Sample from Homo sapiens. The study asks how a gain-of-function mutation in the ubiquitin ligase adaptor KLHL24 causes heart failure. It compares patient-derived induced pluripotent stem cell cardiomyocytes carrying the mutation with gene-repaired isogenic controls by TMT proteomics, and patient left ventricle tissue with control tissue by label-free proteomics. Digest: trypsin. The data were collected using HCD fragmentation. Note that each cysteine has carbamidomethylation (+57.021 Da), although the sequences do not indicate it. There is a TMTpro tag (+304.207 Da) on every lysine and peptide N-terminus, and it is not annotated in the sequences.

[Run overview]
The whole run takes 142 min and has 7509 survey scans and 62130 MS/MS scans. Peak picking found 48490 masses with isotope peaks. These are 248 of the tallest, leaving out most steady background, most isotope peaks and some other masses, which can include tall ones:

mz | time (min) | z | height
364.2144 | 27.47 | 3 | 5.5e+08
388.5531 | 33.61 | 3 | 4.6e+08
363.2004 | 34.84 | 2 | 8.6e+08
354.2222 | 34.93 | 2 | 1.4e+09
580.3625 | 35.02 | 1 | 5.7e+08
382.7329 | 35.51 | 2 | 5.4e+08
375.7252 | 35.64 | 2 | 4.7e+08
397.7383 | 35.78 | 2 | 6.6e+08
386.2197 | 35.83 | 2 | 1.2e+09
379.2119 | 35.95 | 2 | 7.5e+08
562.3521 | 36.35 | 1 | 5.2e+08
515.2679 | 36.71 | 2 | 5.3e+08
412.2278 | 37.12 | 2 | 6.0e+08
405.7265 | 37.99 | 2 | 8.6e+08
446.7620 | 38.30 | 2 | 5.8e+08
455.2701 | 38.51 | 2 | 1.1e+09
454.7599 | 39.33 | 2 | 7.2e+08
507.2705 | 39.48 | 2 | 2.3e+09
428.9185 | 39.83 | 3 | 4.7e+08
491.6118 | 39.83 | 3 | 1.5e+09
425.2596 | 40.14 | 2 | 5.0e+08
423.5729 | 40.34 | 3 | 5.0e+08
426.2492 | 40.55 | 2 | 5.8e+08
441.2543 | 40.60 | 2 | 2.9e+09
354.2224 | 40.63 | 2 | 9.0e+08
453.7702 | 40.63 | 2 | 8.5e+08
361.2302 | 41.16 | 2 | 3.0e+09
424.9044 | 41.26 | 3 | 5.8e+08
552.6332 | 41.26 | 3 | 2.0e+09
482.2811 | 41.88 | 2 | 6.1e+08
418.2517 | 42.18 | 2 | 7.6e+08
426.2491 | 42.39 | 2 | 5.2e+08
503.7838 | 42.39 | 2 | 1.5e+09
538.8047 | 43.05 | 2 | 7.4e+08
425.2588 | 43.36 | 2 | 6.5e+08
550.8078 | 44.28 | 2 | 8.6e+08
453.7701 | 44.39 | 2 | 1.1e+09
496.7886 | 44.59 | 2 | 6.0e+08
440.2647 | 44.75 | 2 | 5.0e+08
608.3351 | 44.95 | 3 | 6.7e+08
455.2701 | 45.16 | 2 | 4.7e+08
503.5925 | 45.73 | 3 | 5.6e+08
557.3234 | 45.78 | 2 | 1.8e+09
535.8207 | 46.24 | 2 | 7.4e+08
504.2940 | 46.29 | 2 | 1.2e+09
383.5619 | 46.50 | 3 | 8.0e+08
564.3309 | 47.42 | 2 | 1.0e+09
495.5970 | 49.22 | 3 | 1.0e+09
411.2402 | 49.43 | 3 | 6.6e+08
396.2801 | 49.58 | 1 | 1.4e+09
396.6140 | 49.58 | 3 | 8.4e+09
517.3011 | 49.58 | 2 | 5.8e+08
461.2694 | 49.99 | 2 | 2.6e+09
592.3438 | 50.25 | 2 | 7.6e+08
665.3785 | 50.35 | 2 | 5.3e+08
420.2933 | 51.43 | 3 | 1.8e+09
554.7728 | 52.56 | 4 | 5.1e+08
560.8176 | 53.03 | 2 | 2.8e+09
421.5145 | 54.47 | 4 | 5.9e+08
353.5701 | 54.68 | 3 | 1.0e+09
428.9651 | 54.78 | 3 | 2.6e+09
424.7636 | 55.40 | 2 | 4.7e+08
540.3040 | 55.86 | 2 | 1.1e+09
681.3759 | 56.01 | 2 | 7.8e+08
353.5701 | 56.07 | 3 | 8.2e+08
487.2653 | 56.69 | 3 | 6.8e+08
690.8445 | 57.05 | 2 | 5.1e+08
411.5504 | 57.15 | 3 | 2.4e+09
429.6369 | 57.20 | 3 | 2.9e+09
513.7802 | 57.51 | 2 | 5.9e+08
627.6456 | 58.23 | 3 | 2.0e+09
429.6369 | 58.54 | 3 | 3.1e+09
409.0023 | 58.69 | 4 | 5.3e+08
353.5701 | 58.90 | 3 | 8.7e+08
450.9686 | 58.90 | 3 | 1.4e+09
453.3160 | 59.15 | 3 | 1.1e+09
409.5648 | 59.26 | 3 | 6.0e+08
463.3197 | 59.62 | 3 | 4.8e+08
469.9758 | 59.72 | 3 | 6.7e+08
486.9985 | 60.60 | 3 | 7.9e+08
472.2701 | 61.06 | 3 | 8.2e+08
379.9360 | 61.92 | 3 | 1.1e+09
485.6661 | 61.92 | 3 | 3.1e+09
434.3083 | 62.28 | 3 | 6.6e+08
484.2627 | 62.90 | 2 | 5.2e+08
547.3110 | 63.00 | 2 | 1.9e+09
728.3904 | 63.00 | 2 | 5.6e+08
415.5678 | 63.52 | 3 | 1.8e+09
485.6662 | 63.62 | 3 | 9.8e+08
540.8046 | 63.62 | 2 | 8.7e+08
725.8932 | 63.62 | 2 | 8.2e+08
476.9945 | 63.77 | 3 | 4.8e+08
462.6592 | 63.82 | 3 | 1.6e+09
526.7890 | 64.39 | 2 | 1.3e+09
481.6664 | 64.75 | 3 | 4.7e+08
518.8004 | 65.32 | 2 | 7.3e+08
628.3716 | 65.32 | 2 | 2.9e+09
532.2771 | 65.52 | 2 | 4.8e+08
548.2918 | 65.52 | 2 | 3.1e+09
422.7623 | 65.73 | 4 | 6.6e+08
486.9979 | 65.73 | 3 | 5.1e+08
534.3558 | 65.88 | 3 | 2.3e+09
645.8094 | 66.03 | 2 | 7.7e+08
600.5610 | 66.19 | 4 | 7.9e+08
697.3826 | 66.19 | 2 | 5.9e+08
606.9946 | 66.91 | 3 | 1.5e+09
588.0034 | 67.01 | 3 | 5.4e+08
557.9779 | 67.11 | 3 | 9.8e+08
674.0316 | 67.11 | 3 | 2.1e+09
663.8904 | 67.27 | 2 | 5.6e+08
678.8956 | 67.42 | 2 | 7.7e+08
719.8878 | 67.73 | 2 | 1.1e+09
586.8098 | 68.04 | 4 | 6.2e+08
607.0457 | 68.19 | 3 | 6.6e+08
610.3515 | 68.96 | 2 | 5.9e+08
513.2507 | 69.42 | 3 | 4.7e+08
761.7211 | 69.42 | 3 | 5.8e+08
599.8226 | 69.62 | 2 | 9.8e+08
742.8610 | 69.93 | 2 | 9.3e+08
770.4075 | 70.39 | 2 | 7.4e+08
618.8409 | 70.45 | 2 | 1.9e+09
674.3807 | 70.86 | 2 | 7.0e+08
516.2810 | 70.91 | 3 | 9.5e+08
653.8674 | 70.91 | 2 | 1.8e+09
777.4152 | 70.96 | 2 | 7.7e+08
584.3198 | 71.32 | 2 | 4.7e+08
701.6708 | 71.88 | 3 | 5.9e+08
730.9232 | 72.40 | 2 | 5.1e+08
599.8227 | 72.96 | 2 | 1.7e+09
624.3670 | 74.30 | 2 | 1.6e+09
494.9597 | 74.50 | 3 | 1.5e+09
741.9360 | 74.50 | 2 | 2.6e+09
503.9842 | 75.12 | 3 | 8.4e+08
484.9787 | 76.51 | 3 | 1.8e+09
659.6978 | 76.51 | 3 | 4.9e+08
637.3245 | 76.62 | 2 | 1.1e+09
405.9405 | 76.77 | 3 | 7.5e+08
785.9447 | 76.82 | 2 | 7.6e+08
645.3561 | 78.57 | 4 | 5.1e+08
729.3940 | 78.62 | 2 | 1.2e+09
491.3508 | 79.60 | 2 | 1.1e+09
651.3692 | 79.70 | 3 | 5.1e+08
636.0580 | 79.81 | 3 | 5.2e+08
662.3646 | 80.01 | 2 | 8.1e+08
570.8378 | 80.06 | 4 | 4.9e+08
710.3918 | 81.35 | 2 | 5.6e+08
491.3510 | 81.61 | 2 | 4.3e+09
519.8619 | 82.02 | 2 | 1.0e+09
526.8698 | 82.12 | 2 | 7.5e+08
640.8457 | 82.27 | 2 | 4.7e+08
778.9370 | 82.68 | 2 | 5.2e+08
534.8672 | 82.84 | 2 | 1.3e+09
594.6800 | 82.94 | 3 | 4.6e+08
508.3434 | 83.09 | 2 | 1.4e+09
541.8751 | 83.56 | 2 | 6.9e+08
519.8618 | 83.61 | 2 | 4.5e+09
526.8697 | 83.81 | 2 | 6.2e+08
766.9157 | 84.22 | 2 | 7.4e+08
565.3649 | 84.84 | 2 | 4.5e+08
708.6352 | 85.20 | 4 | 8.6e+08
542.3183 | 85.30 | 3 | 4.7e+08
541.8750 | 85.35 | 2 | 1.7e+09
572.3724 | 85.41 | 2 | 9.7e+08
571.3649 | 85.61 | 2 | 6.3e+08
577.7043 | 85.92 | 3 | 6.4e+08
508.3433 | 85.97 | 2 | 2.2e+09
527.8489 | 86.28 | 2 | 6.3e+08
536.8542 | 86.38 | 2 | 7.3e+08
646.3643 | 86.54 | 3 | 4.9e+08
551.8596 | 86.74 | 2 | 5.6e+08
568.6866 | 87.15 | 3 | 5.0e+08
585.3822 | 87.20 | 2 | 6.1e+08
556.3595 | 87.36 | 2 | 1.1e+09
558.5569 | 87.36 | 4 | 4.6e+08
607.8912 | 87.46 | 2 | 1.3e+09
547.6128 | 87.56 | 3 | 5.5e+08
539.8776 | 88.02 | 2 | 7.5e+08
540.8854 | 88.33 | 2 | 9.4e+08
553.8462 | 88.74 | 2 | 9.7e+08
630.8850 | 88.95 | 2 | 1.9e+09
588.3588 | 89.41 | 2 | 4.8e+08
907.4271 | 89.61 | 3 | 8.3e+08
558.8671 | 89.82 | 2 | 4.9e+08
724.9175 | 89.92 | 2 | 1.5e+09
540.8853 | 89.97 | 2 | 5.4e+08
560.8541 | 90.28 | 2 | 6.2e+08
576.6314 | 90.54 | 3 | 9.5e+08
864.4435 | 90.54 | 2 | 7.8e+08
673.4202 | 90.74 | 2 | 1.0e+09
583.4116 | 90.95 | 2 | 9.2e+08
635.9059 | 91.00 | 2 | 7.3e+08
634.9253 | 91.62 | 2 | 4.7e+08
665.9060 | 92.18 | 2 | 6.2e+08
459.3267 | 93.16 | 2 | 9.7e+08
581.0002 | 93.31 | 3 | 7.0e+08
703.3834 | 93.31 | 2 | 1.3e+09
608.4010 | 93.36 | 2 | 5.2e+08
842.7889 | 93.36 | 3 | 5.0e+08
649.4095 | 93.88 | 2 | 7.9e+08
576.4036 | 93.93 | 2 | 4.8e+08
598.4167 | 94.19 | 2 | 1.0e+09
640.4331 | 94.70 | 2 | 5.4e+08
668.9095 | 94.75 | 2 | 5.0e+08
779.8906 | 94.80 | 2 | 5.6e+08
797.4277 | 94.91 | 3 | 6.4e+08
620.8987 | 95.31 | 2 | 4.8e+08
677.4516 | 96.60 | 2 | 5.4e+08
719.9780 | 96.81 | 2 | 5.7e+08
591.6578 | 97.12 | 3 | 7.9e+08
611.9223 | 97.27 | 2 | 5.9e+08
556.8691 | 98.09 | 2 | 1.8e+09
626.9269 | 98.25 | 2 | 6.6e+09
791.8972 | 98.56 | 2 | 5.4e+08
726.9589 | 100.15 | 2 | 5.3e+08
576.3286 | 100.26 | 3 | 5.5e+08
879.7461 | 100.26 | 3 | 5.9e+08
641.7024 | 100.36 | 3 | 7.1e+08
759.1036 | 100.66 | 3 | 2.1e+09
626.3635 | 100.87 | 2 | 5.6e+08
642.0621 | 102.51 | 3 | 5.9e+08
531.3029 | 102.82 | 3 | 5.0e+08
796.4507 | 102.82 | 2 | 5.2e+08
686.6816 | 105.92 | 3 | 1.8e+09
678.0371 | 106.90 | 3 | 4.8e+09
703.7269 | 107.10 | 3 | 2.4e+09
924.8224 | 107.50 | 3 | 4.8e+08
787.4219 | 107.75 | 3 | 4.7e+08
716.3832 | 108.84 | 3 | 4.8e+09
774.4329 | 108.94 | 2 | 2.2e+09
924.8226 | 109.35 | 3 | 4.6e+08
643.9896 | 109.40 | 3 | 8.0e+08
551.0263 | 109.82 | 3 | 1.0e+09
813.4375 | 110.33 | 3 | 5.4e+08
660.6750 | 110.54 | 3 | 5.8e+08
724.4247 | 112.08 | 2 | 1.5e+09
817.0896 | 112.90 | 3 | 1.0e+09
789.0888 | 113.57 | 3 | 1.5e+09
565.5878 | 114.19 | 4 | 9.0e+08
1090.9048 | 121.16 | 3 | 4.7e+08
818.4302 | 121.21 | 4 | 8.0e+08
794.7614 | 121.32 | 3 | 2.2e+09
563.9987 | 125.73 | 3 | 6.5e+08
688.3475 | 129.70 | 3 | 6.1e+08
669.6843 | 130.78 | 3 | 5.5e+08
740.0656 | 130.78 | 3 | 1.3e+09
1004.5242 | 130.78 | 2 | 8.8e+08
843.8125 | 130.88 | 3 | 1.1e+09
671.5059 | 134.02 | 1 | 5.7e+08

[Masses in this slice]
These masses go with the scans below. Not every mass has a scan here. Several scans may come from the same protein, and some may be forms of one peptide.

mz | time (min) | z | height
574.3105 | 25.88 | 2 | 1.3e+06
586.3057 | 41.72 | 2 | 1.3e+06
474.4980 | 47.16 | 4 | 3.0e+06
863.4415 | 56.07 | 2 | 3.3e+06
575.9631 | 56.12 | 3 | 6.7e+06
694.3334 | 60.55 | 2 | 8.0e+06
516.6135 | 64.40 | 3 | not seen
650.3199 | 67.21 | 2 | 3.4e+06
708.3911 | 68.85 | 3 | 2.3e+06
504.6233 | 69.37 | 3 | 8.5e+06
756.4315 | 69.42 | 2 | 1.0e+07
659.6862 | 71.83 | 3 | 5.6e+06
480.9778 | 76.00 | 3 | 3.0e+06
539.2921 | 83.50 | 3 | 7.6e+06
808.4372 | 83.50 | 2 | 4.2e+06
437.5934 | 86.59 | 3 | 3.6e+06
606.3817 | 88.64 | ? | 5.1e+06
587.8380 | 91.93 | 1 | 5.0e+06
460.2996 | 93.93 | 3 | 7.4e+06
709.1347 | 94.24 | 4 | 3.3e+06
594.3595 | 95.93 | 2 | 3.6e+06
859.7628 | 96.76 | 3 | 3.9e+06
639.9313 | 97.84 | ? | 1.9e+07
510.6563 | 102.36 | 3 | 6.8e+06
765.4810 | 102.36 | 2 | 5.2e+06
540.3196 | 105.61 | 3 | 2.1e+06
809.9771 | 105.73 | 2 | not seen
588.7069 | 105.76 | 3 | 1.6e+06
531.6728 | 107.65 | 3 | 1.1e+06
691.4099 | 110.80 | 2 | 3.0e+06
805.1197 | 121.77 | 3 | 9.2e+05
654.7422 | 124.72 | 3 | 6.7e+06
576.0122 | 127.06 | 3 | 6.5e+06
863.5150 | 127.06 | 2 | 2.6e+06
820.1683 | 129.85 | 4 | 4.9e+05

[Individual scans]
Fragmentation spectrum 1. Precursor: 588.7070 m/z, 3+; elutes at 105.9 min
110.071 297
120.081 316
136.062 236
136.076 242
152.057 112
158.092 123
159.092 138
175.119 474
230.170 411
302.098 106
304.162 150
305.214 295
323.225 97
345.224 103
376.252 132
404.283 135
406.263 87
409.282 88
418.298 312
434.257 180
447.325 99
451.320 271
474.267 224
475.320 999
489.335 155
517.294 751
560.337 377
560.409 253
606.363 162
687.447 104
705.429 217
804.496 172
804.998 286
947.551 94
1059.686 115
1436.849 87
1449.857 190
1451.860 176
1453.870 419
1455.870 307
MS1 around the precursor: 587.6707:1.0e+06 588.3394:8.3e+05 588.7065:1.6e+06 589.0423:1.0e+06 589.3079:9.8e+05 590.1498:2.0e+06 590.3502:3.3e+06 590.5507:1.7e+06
Potential peptides: {"GLMVLELPKR": "very high, 98%"}
Peak identities: y1-NH3 at 158.092, y1 at 175.119, tag ion at 305.214, y4²⁺ at 409.282, a2 at 447.325, b2 at 475.320, b3 at 606.363, y3-NH3 at 687.447, b4 at 705.429, b6 at 947.551, y6 at 1059.686

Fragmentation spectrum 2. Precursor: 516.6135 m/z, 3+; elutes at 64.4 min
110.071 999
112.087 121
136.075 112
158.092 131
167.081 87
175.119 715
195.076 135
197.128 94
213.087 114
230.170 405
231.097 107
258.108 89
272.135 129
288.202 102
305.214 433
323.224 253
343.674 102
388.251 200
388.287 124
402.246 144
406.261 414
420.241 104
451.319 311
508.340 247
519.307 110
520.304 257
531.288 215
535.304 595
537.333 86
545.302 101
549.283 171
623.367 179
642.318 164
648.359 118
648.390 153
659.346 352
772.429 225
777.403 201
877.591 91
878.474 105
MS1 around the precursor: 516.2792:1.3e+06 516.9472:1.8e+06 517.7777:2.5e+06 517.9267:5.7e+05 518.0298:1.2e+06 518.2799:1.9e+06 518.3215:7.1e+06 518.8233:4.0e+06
Potential peptides: {"EDVEVAESPLR": "high, 85%", "TEIEM[Oxidation]DGK selected as M+1": "very low, 10%"}
The fragments do not clearly separate these candidates.
Peak identities (top candidate): imm R-NH3 at 112.087, y1-NH3 at 158.092, y1 at 175.119, y2 at 288.202, tag ion at 305.214, a1 at 406.261, b2 at 549.283

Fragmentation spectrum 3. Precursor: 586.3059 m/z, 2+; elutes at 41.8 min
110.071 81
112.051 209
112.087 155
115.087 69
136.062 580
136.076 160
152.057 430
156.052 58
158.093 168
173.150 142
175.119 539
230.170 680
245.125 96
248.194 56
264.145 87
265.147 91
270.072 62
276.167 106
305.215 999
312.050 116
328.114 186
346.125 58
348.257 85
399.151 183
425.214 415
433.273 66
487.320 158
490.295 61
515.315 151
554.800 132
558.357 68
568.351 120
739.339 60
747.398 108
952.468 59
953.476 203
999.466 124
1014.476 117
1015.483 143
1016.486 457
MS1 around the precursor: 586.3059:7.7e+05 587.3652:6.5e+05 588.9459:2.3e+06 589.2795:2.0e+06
Potential peptides: {"QGAADYSR": "very high, 99%"}
Peak identities: imm R-NH3 at 112.087, imm Y at 136.076, y1-NH3 at 158.093, y1 at 175.119, y2-NH3 at 245.125, tag ion at 305.215, y3 at 425.214, b1 at 433.273, b2 at 490.295, y7 at 739.339, b5 at 747.398

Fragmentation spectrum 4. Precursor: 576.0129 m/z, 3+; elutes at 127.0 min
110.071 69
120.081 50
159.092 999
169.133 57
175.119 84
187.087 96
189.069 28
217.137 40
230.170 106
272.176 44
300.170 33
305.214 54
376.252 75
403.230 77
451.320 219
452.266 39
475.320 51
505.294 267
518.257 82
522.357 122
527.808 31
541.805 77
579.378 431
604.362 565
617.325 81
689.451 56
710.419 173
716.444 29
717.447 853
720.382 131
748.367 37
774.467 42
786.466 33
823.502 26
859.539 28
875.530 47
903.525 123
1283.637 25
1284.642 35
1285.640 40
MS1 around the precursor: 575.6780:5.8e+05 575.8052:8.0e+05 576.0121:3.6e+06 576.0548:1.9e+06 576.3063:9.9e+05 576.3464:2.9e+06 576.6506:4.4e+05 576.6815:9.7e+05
Potential peptides: {"AEVLWLMGAK": "very high, 99%"}
Peak identities: imm W at 159.092, MG internal at 189.069, LW-CO internal at 272.176, LW internal at 300.170, tag ion at 305.214, b1 at 376.252, y1 at 451.320, b2 at 505.294, y2 at 522.357, y3 at 579.378, b3 at 604.362, a4 at 689.451, y4 at 710.419, b4 at 717.447, y5 at 823.502, a5 at 875.530, b5 at 903.525
Probably mixed in: HRLQNEIEDLMVDVER (4+), giving y1 at 175.119, y3 at 403.230, y4 at 518.257, y5 at 617.325, y6 at 748.367

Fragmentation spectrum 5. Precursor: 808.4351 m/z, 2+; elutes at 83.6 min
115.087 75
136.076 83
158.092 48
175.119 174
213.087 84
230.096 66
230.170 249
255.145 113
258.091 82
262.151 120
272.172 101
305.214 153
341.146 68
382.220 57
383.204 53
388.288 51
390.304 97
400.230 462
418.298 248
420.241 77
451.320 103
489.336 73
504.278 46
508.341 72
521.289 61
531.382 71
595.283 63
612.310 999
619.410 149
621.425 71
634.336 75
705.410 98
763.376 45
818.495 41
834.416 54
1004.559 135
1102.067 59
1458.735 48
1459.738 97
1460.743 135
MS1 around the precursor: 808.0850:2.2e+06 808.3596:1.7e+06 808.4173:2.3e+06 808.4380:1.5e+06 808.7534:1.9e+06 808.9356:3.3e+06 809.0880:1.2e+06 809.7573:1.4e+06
Potential peptides: {"LASELADPDQPR": "very high, 99%"}
Peak identities: y1-NH3 at 158.092, y1 at 175.119, DP internal at 213.087, y2-NH3 at 255.145, y2 at 272.172, tag ion at 305.214, PDQ internal at 341.146, y3-H2O at 382.220, y3-NH3 at 383.204, a1 at 390.304, y3 at 400.230, b1 at 418.298, b2 at 489.336, y5-NH3 at 595.283, y5 at 612.310, b4 at 705.410, b5 at 818.495, b7 at 1004.559
Probably mixed in: DVDEAYM[Oxidation]NKVELESR (3+), giving y2 at 262.151, y4 at 504.278, b3 at 634.336, b4 at 763.376, b5 at 834.416

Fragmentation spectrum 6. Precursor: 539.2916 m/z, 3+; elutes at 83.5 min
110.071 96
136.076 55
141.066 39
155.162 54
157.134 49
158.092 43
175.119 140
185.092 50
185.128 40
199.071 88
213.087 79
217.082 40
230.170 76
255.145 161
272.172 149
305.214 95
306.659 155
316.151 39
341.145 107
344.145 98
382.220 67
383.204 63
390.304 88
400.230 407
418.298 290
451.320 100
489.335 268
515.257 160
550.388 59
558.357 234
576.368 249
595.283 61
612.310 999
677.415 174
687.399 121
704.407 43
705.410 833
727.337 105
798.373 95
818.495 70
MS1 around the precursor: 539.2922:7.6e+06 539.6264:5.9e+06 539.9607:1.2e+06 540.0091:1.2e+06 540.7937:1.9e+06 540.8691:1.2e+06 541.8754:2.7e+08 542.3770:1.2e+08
The same neutral mass as scan 5, in a different charge state and at about the same time. Shared peaks include scan 5's b1, b2, b4, b5, y1, y2, y3 and y5.
Potential peptides: {"LASELADPDQPR": "very high, 99%"}
Peak identities: LA-CO internal at 157.134, y1-NH3 at 158.092, y1 at 175.119, DP-CO internal at 185.092, LA internal at 185.128, SE-H2O internal at 199.071, DP internal at 213.087, SE internal at 217.082, y2-NH3 at 255.145, y2 at 272.172, tag ion at 305.214, y5²⁺ at 306.659, PDQ internal at 341.145, y3-H2O at 382.220, y3-NH3 at 383.204, a1 at 390.304, y3 at 400.230, b1 at 418.298, b2 at 489.335, y4 at 515.257, b3-H2O at 558.357, b3 at 576.368, y5-NH3 at 595.283, y5 at 612.310, a4 at 677.415, b4-H2O at 687.399, b4 at 705.410, y6 at 727.337, y7 at 798.373, b5 at 818.495

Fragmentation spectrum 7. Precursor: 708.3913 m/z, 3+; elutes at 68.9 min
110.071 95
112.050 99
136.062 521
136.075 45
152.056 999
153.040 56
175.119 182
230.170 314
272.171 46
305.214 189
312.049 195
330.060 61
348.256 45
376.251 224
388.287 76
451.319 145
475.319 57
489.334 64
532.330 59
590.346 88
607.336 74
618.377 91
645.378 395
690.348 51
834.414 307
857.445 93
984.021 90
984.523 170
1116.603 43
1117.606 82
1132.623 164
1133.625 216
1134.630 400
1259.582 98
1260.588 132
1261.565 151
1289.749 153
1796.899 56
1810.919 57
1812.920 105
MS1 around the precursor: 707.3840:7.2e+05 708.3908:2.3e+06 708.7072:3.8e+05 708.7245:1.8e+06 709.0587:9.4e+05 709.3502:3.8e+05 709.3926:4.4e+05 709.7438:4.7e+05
Potential peptides: {"AVDEDPENQTLRK": "very high, 99%"}
Peak identities: tag ion at 305.214, a1 at 348.256, b1 at 376.251, y1 at 451.319, b2 at 475.319, y6²⁺ at 532.330, b3 at 590.346, y8²⁺ at 645.378, b5 at 834.414, y8 at 1289.749

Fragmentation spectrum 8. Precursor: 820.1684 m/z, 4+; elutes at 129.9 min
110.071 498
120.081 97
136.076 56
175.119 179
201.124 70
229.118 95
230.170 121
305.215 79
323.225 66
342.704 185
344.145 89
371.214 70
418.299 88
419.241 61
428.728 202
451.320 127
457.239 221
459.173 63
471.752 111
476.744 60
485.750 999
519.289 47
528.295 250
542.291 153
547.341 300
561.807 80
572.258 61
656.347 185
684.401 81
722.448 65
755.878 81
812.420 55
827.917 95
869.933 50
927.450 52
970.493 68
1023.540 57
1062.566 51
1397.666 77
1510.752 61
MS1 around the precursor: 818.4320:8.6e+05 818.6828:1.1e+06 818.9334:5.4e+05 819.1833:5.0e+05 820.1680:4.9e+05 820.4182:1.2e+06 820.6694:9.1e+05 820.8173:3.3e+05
Potential peptides: {"LEHGDGGILDLDDILCDVADDKDR": "very high, 99%"}
Peak identities: imm H at 110.071, y1 at 175.119, LD-CO internal at 201.124, LD internal at 229.118, tag ion at 305.215, b3²⁺ at 342.704, DLD internal at 344.145, b4²⁺ at 371.214, b1 at 418.299, y4²⁺ at 419.241, b5²⁺ at 428.728, b6²⁺ at 457.239, DLDD internal at 459.173, b7-H2O²⁺ at 476.744, b7²⁺ at 485.750, b8²⁺ at 542.291, b2 at 547.341, y7²⁺ at 561.807, b10²⁺ at 656.347, b3 at 684.401, y3 at 722.448, y10²⁺ at 755.878, y11²⁺ at 812.420, b13²⁺ at 827.917, y12²⁺ at 869.933, y13²⁺ at 927.450, b7 at 970.493, y6 at 1023.540, y9 at 1397.666, y10 at 1510.752

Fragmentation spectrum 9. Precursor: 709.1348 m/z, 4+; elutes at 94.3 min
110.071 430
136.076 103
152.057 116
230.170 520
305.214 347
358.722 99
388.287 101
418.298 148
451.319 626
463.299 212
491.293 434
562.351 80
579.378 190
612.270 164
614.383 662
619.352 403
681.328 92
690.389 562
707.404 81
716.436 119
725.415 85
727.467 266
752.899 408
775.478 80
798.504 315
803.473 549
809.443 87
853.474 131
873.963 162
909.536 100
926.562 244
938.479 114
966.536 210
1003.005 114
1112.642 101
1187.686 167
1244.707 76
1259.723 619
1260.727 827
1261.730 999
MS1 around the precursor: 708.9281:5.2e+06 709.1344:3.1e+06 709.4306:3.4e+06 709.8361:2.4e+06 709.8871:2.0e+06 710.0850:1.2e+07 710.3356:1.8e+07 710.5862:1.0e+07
Potential peptides: {"LADRESALASADLEEEIHQK": "high, 90%"}
Peak identities: imm H at 110.071, tag ion at 305.214, y3²⁺ at 358.722, b1 at 418.298, y1 at 451.319, y2-NH3 at 562.351, y2 at 579.378, y3 at 716.436, b12²⁺ at 752.899, b13²⁺ at 809.443, b14²⁺ at 873.963, b15²⁺ at 938.479, b16²⁺ at 1003.005

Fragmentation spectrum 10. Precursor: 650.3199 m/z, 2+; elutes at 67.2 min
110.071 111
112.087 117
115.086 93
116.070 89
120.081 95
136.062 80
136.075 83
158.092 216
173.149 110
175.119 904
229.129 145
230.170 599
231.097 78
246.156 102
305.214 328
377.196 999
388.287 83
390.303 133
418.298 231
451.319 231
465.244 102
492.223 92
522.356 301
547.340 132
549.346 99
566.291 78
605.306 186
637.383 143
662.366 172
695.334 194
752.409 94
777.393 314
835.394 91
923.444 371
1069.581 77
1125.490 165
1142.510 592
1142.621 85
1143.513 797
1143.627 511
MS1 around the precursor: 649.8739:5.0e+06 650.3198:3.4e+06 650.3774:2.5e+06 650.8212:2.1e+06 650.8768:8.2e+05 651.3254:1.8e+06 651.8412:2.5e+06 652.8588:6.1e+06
Potential peptides: {"CTELDMAR": "very high, 99%"}
Peak identities: imm R-NH3 at 112.087, y1-NH3 at 158.092, y1 at 175.119, y2-NH3 at 229.129, y2 at 246.156, tag ion at 305.214, y3 at 377.196, b1 at 465.244, y4 at 492.223, b2 at 566.291, y5 at 605.306, b3 at 695.334, y7 at 835.394, b5 at 923.444

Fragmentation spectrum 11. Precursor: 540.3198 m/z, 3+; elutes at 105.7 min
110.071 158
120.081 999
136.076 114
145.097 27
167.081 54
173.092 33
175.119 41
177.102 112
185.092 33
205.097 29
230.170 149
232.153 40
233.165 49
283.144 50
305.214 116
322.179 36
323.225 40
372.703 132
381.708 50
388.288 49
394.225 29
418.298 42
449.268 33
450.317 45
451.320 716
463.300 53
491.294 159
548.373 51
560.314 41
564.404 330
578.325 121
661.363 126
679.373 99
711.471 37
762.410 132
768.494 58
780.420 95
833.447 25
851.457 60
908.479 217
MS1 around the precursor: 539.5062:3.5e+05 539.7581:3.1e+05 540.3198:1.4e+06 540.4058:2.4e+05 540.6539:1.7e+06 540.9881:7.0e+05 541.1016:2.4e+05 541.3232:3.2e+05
Potential peptides: {"WSTTAGFLK": "very high, 99%"}
Peak identities: imm F at 120.081, TA-CO internal at 145.097, TA internal at 173.092, GF-CO internal at 177.102, GF internal at 205.097, tag ion at 305.214, y1 at 451.320, a1 at 463.300, b1 at 491.294, b2-H2O at 560.314, y2 at 564.404, b2 at 578.325, b3-H2O at 661.363, b3 at 679.373, y3 at 711.471, b4-H2O at 762.410, y4 at 768.494, b4 at 780.420, b5-H2O at 833.447, b5 at 851.457, b6 at 908.479

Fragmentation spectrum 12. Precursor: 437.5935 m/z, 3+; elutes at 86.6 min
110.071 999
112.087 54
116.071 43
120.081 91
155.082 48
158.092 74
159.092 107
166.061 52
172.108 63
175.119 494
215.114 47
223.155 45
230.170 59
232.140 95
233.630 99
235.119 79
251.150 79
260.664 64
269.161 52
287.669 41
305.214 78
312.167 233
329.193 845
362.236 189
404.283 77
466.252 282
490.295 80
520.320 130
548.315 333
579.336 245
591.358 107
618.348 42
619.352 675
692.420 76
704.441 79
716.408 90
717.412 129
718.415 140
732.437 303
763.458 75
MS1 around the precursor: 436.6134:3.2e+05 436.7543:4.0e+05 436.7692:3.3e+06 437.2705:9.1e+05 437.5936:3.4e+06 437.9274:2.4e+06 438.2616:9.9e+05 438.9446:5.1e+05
Potential peptides: {"GWALLHPGR": "very high, 99%"}
Peak identities: imm H at 110.071, imm R-NH3 at 112.087, PG internal at 155.082, y1-NH3 at 158.092, imm W at 159.092, y1 at 175.119, y2-NH3 at 215.114, LH-CO internal at 223.155, y2 at 232.140, y4²⁺ at 233.630, HP internal at 235.119, LH internal at 251.150, tag ion at 305.214, y3-NH3 at 312.167, y3 at 329.193, b1 at 362.236, y4 at 466.252, a2 at 520.320, b2 at 548.315, y5 at 579.336, a3 at 591.358, b3 at 619.352, y6 at 692.420, a4 at 704.441, b4 at 732.437, y7 at 763.458

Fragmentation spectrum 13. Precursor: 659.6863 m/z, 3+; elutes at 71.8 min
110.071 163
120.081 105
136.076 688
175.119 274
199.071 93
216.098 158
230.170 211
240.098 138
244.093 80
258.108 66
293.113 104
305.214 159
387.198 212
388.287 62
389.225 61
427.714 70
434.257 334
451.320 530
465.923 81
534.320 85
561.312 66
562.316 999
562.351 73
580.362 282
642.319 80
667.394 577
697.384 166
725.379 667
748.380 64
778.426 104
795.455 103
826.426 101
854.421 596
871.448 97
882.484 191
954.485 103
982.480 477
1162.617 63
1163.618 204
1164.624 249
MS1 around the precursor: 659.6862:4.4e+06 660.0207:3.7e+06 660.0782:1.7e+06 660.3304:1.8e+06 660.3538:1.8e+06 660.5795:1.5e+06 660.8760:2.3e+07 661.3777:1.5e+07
Potential peptides: {"EQYEQLSQSEK": "very high, 99%"}
Peak identities: imm Y at 136.076, SQ internal at 216.098, EQ-H2O internal at 240.098, EQ internal at 258.108, YE internal at 293.113, tag ion at 305.214, y4-H2O²⁺ at 389.225, b1 at 434.257, y1 at 451.320, a2 at 534.320, b2 at 562.316, y2-H2O at 562.351, y2 at 580.362, y3 at 667.394, a3 at 697.384, b3 at 725.379, y4-NH3 at 778.426, y4 at 795.455, a4 at 826.426, b4 at 854.421, y5 at 882.484, a5 at 954.485, b5 at 982.480

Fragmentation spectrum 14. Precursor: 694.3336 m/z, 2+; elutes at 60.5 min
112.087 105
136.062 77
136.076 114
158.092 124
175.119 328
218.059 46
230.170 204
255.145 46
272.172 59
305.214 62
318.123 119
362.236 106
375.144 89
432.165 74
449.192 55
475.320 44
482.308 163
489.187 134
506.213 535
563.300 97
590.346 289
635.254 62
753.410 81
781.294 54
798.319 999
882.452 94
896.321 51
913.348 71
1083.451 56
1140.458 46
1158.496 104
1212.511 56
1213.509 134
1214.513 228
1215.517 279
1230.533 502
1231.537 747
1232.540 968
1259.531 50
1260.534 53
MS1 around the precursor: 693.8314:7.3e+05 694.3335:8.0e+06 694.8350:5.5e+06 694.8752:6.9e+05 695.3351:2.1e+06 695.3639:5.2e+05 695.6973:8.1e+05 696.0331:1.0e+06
Potential peptides: {"GLDYEGGGCR": "very high, 99%"}
Peak identities: imm R-NH3 at 112.087, imm Y at 136.076, y1-NH3 at 158.092, y1 at 175.119, GC internal at 218.059, tag ion at 305.214, y2-NH3 at 318.123, b1 at 362.236, y3-NH3 at 375.144, y4-NH3 at 432.165, y4 at 449.192, b2 at 475.320, y5-NH3 at 489.187, y5 at 506.213, b3 at 590.346, y6 at 635.254, b4 at 753.410, y7-NH3 at 781.294, y7 at 798.319, b5 at 882.452, y8-NH3 at 896.321, y8 at 913.348

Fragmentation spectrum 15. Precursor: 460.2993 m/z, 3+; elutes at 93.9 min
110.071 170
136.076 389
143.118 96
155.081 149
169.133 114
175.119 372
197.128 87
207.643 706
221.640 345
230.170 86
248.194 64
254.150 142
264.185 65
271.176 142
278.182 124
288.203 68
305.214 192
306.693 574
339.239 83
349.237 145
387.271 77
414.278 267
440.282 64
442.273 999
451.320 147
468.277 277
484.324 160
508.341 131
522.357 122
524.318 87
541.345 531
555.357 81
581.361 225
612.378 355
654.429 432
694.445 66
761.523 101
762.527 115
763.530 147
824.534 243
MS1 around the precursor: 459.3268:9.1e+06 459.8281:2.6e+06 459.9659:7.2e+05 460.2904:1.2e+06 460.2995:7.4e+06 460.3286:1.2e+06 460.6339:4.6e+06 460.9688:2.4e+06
Potential peptides: {"HLGILGPVIR": "very high, 99%"}
Peak identities: imm H at 110.071, GP internal at 155.081, PV-CO internal at 169.133, y1 at 175.119, PV internal at 197.128, b1²⁺ at 221.640, GPV internal at 254.150, y5²⁺ at 271.176, b2²⁺ at 278.182, y2 at 288.203, tag ion at 305.214, b3²⁺ at 306.693, y3 at 387.271, a1 at 414.278, b1 at 442.273, y4 at 484.324, y5-NH3 at 524.318, y5 at 541.345, b2 at 555.357, b3 at 612.378, y6 at 654.429, y8 at 824.534

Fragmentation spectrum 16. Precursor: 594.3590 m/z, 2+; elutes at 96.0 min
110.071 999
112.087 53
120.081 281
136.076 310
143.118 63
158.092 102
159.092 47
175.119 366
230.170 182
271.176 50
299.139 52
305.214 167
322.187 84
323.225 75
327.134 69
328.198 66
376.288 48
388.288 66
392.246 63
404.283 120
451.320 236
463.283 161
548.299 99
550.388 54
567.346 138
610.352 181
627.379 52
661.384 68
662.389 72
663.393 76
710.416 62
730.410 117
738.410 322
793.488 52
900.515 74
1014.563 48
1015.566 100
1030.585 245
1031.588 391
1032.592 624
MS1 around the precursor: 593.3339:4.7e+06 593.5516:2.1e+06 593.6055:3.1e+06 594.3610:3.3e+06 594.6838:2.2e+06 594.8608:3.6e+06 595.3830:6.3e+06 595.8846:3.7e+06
Potential peptides: {"VYYLGIR": "very high, 99%"}
Peak identities: imm R-NH3 at 112.087, imm Y at 136.076, y1-NH3 at 158.092, y1 at 175.119, y2-NH3 at 271.176, tag ion at 305.214, y3-NH3 at 328.198, a1 at 376.288, b1 at 404.283, b2 at 567.346, b3 at 730.410, b5 at 900.515

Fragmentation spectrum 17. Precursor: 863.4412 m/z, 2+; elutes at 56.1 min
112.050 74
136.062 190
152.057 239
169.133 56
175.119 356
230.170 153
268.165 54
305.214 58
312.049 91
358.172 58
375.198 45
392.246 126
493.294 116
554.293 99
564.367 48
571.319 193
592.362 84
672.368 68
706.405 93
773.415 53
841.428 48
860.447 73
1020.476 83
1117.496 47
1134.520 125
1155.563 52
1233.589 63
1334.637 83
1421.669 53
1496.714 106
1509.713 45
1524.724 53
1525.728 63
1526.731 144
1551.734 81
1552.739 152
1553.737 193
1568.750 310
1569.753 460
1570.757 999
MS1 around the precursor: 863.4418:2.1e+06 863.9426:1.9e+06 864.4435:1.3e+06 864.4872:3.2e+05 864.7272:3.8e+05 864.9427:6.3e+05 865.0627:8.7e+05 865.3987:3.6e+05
Potential peptides: {"STVNCSTTPVAER": "very high, 99%"}
Peak identities: y1 at 175.119, PVA internal at 268.165, tag ion at 305.214, y3-NH3 at 358.172, y3 at 375.198, b1 at 392.246, b2 at 493.294, y5-NH3 at 554.293, a3 at 564.367, y5 at 571.319, b3 at 592.362, y6 at 672.368, b4 at 706.405, y7 at 773.415, y8 at 860.447, y9 at 1020.476, y10-NH3 at 1117.496, y10 at 1134.520, b8 at 1155.563, y11 at 1233.589, y12 at 1334.637

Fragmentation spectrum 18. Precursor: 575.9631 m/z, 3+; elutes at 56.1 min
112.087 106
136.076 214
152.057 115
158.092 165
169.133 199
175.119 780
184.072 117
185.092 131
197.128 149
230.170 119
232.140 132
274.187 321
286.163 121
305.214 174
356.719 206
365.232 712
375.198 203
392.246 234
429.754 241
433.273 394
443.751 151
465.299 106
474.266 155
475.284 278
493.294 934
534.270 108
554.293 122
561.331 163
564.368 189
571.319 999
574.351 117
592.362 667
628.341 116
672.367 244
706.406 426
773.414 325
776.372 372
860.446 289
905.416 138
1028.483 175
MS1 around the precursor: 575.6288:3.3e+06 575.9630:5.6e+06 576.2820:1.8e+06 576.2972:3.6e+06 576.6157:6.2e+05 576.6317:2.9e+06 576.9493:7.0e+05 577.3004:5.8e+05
Same neutral mass as scan 17, in a different charge state and at about the same time. Shared peaks include scan 17's b3, b4, y1, y3, y5, y6, y7 and y8.
Potential peptides: {"STVNCSTTPVAER": "very high, 99%"}
Peak identities: imm R-NH3 at 112.087, y1-NH3 at 158.092, PV-CO internal at 169.133, y1 at 175.119, PV internal at 197.128, y5²⁺ at 286.163, tag ion at 305.214, y3 at 375.198, b1 at 392.246, a2 at 465.299, y4 at 474.266, b2-H2O at 475.284, b2 at 493.294, y5-NH3 at 554.293, a3 at 564.368, y5 at 571.319, b3-H2O at 574.351, b3 at 592.362, y6 at 672.367, b4 at 706.406, y7 at 773.414, y8 at 860.446

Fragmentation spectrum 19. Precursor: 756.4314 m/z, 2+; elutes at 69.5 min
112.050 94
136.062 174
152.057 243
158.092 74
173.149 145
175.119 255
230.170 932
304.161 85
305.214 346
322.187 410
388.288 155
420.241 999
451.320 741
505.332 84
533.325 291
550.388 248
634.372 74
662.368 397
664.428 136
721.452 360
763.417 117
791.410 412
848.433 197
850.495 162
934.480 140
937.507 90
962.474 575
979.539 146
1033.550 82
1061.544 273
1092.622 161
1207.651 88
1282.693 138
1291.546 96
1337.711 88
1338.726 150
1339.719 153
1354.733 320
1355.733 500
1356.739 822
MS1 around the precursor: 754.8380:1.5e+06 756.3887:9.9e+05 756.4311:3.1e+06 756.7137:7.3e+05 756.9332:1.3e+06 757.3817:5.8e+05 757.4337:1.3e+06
Potential peptides: {"DIEEGNVK": "very high, 99%"}
Peak identities: tag ion at 305.214, b1 at 420.241, y1 at 451.320, a2 at 505.332, b2 at 533.325, y2 at 550.388, a3 at 634.372, b3 at 662.368, y3 at 664.428, y4 at 721.452, a4 at 763.417, b4 at 791.410, b5 at 848.433, y5 at 850.495, a6 at 934.480, b6 at 962.474, y6 at 979.539, a7 at 1033.550, b7 at 1061.544, y7 at 1092.622

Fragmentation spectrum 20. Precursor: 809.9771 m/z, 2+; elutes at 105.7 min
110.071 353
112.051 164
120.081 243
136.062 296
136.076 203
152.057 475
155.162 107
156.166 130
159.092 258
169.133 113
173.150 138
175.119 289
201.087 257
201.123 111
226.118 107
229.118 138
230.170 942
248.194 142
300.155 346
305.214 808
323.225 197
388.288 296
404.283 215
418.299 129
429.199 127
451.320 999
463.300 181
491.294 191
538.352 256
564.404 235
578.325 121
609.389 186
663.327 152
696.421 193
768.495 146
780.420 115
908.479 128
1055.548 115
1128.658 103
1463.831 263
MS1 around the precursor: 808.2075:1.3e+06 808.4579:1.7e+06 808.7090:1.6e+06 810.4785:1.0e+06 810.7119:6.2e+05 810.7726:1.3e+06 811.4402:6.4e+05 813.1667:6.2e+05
Same neutral mass as scan 11, at another charge and at about the same time. Shared peaks include scan 11's b1, b2, b4, b6, y1, y2 and y4.
Potential peptides: {"WSTTAGFLK": "very high, 99%"}
Peak identities: imm F at 120.081, imm W at 159.092, tag ion at 305.214, y1 at 451.320, a1 at 463.300, b1 at 491.294, y2 at 564.404, b2 at 578.325, y4 at 768.495, b4 at 780.420, b6 at 908.479, b7 at 1055.548, y8 at 1128.658

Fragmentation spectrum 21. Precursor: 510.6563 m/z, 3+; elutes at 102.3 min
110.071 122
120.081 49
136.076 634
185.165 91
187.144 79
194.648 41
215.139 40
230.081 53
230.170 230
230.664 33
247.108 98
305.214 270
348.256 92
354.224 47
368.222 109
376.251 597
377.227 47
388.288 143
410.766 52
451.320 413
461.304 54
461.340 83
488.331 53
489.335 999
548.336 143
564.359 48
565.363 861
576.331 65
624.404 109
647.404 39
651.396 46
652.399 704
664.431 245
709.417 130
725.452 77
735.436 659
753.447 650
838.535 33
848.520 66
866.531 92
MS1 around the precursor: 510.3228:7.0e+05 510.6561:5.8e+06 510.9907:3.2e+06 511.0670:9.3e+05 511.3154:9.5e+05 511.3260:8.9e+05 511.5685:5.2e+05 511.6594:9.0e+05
Potential peptides: {"ALYTLVNK": "very high, 99%"}
Peak identities: imm Y at 136.076, TL-CO internal at 187.144, TL internal at 215.139, tag ion at 305.214, a1 at 348.256, b1 at 376.251, y1 at 451.320, a2 at 461.340, b2 at 489.335, y2-NH3 at 548.336, y2 at 565.363, a3 at 624.404, y3-NH3 at 647.404, b3 at 652.399, y3 at 664.431, a4 at 725.452, b4-H2O at 735.436, b4 at 753.447, a5 at 838.535, b5-H2O at 848.520, b5 at 866.531

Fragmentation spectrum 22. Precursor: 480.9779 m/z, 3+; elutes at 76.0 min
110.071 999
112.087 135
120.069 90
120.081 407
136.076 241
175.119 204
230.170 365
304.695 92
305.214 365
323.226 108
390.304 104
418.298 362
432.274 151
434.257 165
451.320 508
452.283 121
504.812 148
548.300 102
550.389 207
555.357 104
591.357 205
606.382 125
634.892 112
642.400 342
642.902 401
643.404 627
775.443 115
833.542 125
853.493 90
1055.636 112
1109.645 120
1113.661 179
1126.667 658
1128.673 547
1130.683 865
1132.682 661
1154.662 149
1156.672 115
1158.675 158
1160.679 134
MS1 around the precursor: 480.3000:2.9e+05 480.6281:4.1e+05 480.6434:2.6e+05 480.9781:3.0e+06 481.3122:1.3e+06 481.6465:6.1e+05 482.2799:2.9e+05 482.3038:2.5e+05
Potential peptides: {"FRPSVVK": "very high, 98%"}
Peak identities: imm R-NH3 at 112.087, imm F at 120.081, b2²⁺ at 304.695, tag ion at 305.214, y1 at 451.320, b1 at 452.283, y2 at 550.389, b2-NH3 at 591.357, b4-NH3 at 775.443, y5 at 833.542

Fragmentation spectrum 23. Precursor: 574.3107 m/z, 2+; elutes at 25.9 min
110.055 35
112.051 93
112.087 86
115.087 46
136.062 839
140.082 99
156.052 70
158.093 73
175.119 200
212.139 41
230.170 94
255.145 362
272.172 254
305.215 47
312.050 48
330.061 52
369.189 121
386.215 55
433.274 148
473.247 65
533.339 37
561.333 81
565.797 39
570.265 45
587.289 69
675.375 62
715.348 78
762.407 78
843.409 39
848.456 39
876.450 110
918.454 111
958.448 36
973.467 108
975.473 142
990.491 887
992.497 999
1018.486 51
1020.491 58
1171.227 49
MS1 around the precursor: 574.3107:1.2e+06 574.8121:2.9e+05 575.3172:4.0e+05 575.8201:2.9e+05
Potential peptides: {"QQNSNPR": "very high, 99%"}
Peak identities: imm R-NH3 at 112.087, y1-NH3 at 158.093, y1 at 175.119, y2-NH3 at 255.145, y2 at 272.172, tag ion at 305.215, y3-NH3 at 369.189, y3 at 386.215, b1 at 433.274, y4 at 473.247, a2 at 533.339, b2 at 561.333, precursor-NH3²⁺ at 565.797, y5-NH3 at 570.265, y5 at 587.289, b3 at 675.375, y6 at 715.348, b4 at 762.407, a5 at 848.456, b5 at 876.450

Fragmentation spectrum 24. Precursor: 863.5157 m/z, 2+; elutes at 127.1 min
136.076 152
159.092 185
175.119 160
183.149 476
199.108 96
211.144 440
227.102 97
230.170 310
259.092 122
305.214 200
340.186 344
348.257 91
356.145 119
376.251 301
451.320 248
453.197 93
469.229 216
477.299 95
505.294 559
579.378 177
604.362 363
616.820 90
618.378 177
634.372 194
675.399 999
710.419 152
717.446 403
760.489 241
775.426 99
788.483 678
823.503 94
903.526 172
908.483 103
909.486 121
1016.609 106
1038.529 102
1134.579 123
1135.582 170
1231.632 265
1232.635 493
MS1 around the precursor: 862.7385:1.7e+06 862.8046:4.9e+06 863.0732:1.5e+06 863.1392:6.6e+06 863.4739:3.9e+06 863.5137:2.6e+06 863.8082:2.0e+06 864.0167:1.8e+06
The same neutral mass as scan 4, at another charge and at about the same time. Recurring here: scan 4's b2, b3, b4, b5, y1, y3, y4 and y5.
Potential peptides: {"AEVLWLMGAK": "very high, 99%"}
Peak identities: imm W at 159.092, tag ion at 305.214, a1 at 348.257, b1 at 376.251, y1 at 451.320, a2 at 477.299, b2 at 505.294, y3 at 579.378, b3 at 604.362, y4 at 710.419, b4 at 717.446, y5 at 823.503, b5 at 903.526, b6 at 1016.609
Probably mixed in: AELGIPLEEVPPEEINYLTR (3+), giving y1 at 175.119, b3 at 618.378, b4 at 675.399, b5 at 788.483, y7 at 908.483, y9 at 1134.579, y10 at 1231.632

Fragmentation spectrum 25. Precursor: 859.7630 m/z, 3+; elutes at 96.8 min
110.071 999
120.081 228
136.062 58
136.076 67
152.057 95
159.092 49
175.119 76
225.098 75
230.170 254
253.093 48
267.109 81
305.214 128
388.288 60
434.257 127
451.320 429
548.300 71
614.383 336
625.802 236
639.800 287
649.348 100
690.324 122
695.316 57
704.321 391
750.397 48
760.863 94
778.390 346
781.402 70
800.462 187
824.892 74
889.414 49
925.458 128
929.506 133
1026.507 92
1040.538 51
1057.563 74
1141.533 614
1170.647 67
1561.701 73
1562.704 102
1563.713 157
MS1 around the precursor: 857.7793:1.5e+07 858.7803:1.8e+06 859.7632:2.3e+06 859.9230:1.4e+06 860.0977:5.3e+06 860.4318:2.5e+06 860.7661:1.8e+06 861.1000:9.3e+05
Potential peptides: {"ENTEFTDHELQEWYK": "very high, 99%"}
Peak identities: imm H at 110.071, imm F at 120.081, imm Y at 136.076, imm W at 159.092, DH-CO internal at 225.098, DH internal at 253.093, HE internal at 267.109, tag ion at 305.214, b1 at 434.257, y1 at 451.320, b2 at 548.300, y2 at 614.383, b8²⁺ at 639.800, b3 at 649.348, b9-H2O²⁺ at 695.316, b9²⁺ at 704.321, a4 at 750.397, b10²⁺ at 760.863, b4 at 778.390, y3 at 800.462, b11²⁺ at 824.892, b12²⁺ at 889.414, b5 at 925.458, y4 at 929.506, b6 at 1026.507, y5-NH3 at 1040.538, y5 at 1057.563, b7 at 1141.533, y6 at 1170.647

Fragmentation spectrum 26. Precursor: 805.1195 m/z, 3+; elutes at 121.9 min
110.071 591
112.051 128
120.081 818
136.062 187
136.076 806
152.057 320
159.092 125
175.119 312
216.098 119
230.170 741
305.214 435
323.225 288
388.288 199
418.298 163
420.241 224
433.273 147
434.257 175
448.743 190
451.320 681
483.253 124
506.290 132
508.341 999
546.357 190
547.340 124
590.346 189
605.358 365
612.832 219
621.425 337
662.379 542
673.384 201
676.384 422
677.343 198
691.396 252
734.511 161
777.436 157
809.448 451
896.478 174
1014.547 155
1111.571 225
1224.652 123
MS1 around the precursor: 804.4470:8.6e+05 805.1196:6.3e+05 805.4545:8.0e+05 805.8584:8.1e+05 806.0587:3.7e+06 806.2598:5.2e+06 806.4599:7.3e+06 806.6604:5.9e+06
Potential peptides: {"NSVGFSSQLYGYALLGK selected as M+1": "very high, 99%"}
Peak identities: imm F at 120.081, imm Y at 136.076, SQ internal at 216.098, tag ion at 305.214, y1 at 451.320, b2 at 506.290, y2 at 508.341, b3 at 605.358, y3 at 621.425, b4 at 662.379, y4 at 734.511, b5 at 809.448, b6 at 896.478, b8 at 1111.571, b9 at 1224.652

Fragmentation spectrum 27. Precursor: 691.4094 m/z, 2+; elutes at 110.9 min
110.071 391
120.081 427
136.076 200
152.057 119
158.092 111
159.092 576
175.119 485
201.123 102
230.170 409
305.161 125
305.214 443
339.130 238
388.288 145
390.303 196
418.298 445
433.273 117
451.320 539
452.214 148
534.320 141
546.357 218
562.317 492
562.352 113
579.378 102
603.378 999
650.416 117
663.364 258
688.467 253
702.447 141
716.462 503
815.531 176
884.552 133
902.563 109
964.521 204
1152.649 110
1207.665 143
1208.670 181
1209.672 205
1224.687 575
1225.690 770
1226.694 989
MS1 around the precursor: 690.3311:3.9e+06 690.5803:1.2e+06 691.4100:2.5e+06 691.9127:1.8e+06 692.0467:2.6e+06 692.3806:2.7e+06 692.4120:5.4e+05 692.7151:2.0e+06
Potential peptides: {"LGQVASSLFR": "high, 90%"}
Peak identities: imm F at 120.081, y1-NH3 at 158.092, y1 at 175.119, y2-NH3 at 305.161, tag ion at 305.214, a1 at 390.303, b1 at 418.298, b3 at 603.378, b4 at 702.447, y9 at 964.521

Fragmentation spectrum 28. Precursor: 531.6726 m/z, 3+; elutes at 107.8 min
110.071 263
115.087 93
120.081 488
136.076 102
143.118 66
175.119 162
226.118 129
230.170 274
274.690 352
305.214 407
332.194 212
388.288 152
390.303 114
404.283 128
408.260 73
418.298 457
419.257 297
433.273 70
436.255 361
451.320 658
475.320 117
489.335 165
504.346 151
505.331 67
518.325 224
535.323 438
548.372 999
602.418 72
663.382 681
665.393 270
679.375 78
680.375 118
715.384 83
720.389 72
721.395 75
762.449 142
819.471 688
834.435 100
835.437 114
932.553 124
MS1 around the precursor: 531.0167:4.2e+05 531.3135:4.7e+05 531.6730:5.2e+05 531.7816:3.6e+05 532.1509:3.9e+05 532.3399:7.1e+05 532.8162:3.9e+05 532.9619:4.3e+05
Potential peptides: {"MVQVGLLPK": "very high, 99%"}
Peak identities: y2²⁺ at 274.690, tag ion at 305.214, a1 at 408.260, b1 at 436.255, y1 at 451.320, b2 at 535.323, y2 at 548.372, b3 at 663.382, b4 at 762.449, b5 at 819.471, b6 at 932.553

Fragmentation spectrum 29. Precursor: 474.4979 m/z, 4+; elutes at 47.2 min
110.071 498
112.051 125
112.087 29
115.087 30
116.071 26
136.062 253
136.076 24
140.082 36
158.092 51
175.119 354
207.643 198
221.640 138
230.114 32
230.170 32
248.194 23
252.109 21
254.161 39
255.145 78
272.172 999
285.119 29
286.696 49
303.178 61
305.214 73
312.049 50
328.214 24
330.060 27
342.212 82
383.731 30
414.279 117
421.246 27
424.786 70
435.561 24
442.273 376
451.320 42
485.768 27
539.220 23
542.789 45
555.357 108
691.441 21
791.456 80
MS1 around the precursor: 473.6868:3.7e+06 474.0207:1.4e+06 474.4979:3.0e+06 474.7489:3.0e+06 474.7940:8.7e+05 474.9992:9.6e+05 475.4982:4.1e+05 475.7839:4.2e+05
Potential peptides: {"HLQTGENHTSVDPR": "very high, 99%"}
Peak identities: imm H at 110.071, imm R-NH3 at 112.087, y1-NH3 at 158.092, y1 at 175.119, b1²⁺ at 221.640, QT internal at 230.114, NH internal at 252.109, y2-H2O at 254.161, y2-NH3 at 255.145, y2 at 272.172, tag ion at 305.214, b3²⁺ at 342.212, b4-H2O²⁺ at 383.731, a1 at 414.279, b5²⁺ at 421.246, b1 at 442.273, b6²⁺ at 485.768, b7²⁺ at 542.789, b2 at 555.357

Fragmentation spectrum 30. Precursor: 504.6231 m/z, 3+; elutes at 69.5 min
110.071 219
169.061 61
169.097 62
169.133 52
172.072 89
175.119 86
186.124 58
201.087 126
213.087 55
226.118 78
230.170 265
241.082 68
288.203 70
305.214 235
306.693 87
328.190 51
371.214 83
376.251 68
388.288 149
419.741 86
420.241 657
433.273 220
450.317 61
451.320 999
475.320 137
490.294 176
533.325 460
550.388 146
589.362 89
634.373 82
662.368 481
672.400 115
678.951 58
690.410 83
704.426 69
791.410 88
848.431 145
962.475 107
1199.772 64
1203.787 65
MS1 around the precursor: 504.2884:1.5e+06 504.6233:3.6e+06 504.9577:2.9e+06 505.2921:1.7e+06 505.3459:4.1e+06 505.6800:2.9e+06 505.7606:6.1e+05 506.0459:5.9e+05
Same neutral mass as scan 19, at another charge and at about the same time. Shared peaks include that scan's b1, b2, b3, b4, b5, b6, y1 and y2.
Potential peptides: {"DIEEGNVK": "very high, 99%"}
Peak identities: GN internal at 172.072, tag ion at 305.214, b1 at 420.241, y1 at 451.320, b2 at 533.325, y2 at 550.388, a3 at 634.373, b3 at 662.368, y4-NH3 at 704.426, b4 at 791.410, b5 at 848.431, b6 at 962.475

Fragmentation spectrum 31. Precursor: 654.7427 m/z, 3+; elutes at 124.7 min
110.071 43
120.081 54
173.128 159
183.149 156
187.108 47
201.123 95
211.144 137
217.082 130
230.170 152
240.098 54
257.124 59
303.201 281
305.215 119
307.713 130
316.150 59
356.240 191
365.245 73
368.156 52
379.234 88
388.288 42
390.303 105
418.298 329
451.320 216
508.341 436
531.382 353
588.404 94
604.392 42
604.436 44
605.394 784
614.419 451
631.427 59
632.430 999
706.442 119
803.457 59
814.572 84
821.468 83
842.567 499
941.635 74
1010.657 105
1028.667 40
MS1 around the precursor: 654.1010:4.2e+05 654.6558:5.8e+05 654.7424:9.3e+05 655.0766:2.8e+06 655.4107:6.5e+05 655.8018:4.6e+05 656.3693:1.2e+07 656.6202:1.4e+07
Potential peptides: {"ILTPLVSLDTPGK": "very high, 99%"}
Peak identities: SL-CO internal at 173.128, PL-CO internal at 183.149, VS internal at 187.108, SL internal at 201.123, PL internal at 211.144, DT internal at 217.082, y3²⁺ at 303.201, tag ion at 305.215, SLD internal at 316.150, a1 at 390.303, b1 at 418.298, y1 at 451.320, y2 at 508.341, b2 at 531.382, a3 at 604.436, y3 at 605.394, b3-H2O at 614.419, b3 at 632.430, y4 at 706.442, y5-H2O at 803.457, a5 at 814.572, y5 at 821.468, b5 at 842.567, b6 at 941.635, b7-H2O at 1010.657, b7 at 1028.667

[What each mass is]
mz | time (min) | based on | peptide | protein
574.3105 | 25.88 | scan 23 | QQNSNPR | RBM34
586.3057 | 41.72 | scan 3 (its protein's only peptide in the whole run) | QGAADYSR | MTRR (rests on one peptide)
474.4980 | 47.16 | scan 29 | HLQTGENHTSVDPR | PRPF6
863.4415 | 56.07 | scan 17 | STVNCSTTPVAER | NUP88
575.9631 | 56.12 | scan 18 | STVNCSTTPVAER | NUP88
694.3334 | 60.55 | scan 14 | GLDYEGGGCR | PLOD3
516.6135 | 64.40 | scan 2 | EDVEVAESPLR | NUP88
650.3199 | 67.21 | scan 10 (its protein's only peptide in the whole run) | CTELDMAR | ITGA9 (rests on one peptide)
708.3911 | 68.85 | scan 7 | AVDEDPENQTLRK | KIFAP3
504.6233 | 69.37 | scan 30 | DIEEGNVK | HEPH
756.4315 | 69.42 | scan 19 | DIEEGNVK | HEPH
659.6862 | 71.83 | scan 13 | EQYEQLSQSEK | PARD3
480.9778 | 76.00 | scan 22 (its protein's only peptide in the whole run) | FRPSVVK | DYNLT2B (rests on one peptide)
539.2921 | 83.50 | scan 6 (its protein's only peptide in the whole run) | LASELADPDQPR | SLC20A2 (rests on one peptide)
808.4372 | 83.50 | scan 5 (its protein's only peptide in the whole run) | LASELADPDQPR | SLC20A2 (rests on one peptide)
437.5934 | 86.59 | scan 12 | GWALLHPGR | PLOD3
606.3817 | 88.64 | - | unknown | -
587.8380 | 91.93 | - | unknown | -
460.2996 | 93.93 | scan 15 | HLGILGPVIR | HEPH
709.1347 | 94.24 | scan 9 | LADRESALASADLEEEIHQK | RBM34
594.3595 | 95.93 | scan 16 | VYYLGIR | HEPH
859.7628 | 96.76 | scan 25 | ENTEFTDHELQEWYK | HPCAL1
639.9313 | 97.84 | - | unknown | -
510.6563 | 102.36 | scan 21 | ALYTLVNK | MRPS27
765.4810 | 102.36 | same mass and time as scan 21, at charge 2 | ALYTLVNK | MRPS27
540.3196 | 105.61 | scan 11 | WSTTAGFLK | PARD3
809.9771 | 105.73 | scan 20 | WSTTAGFLK | PARD3
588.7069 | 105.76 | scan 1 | GLMVLELPKR | NUP88
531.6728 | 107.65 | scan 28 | MVQVGLLPK | KIFAP3
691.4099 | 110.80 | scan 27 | LGQVASSLFR | RBM34
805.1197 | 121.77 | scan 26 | NSVGFSSQLYGYALLGK selected as M+1 | MRPS27
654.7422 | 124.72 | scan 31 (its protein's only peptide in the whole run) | ILTPLVSLDTPGK | GLOD4 (rests on one peptide)
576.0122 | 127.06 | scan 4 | AEVLWLMGAK | PRPF6
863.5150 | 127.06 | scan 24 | AEVLWLMGAK | PRPF6
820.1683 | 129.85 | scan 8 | LEHGDGGILDLDDILCDVADDKDR | PARD3

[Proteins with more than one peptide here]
- Scans 1, 2, 17 and 18: 3 peptides of Nuclear pore complex protein Nup88 (NUP88, Q99567). These scans cover residues 130-139, 151-163 and 510-520 of its 741 residues.
- Scans 4, 24 and 29: 2 peptides of Pre-mRNA-processing factor 6 (PRPF6, O94906). These scans cover residues 190-203 and 607-616 of its 941 residues.
- Scans 7 and 28: 2 peptides of Kinesin-associated protein 3 (KIFAP3, Q92845). These scans cover residues 247-259 and 381-389 of its 792 residues.
- Scans 8, 11, 13 and 20: 3 peptides of Partitioning defective 3 homolog (PARD3, Q8TEW0). These scans cover residues 51-74, 173-181 and 364-374 of its 1356 residues.
- Scans 9, 23 and 27: 3 peptides of RNA-binding protein 34 (RBM34, P42696). These scans cover residues 35-44, 119-138 and 370-376 of its 430 residues.
- Scans 12 and 14: 2 peptides of Multifunctional procollagen lysine hydroxylase and glycosyltransferase LH3 (PLOD3, O60568). These scans cover residues 683-692 and 706-714 of its 738 residues.
- Scans 15, 16, 19 and 30: 3 peptides of Hephaestin (HEPH, Q9BQS7). These scans cover residues 27-33, 452-461 and 1087-1094 of its 1158 residues.
- Scans 21 and 26: 2 peptides of Small ribosomal subunit protein mS27 (MRPS27, Q92552). These scans cover residues 125-132 and 217-233 of its 414 residues.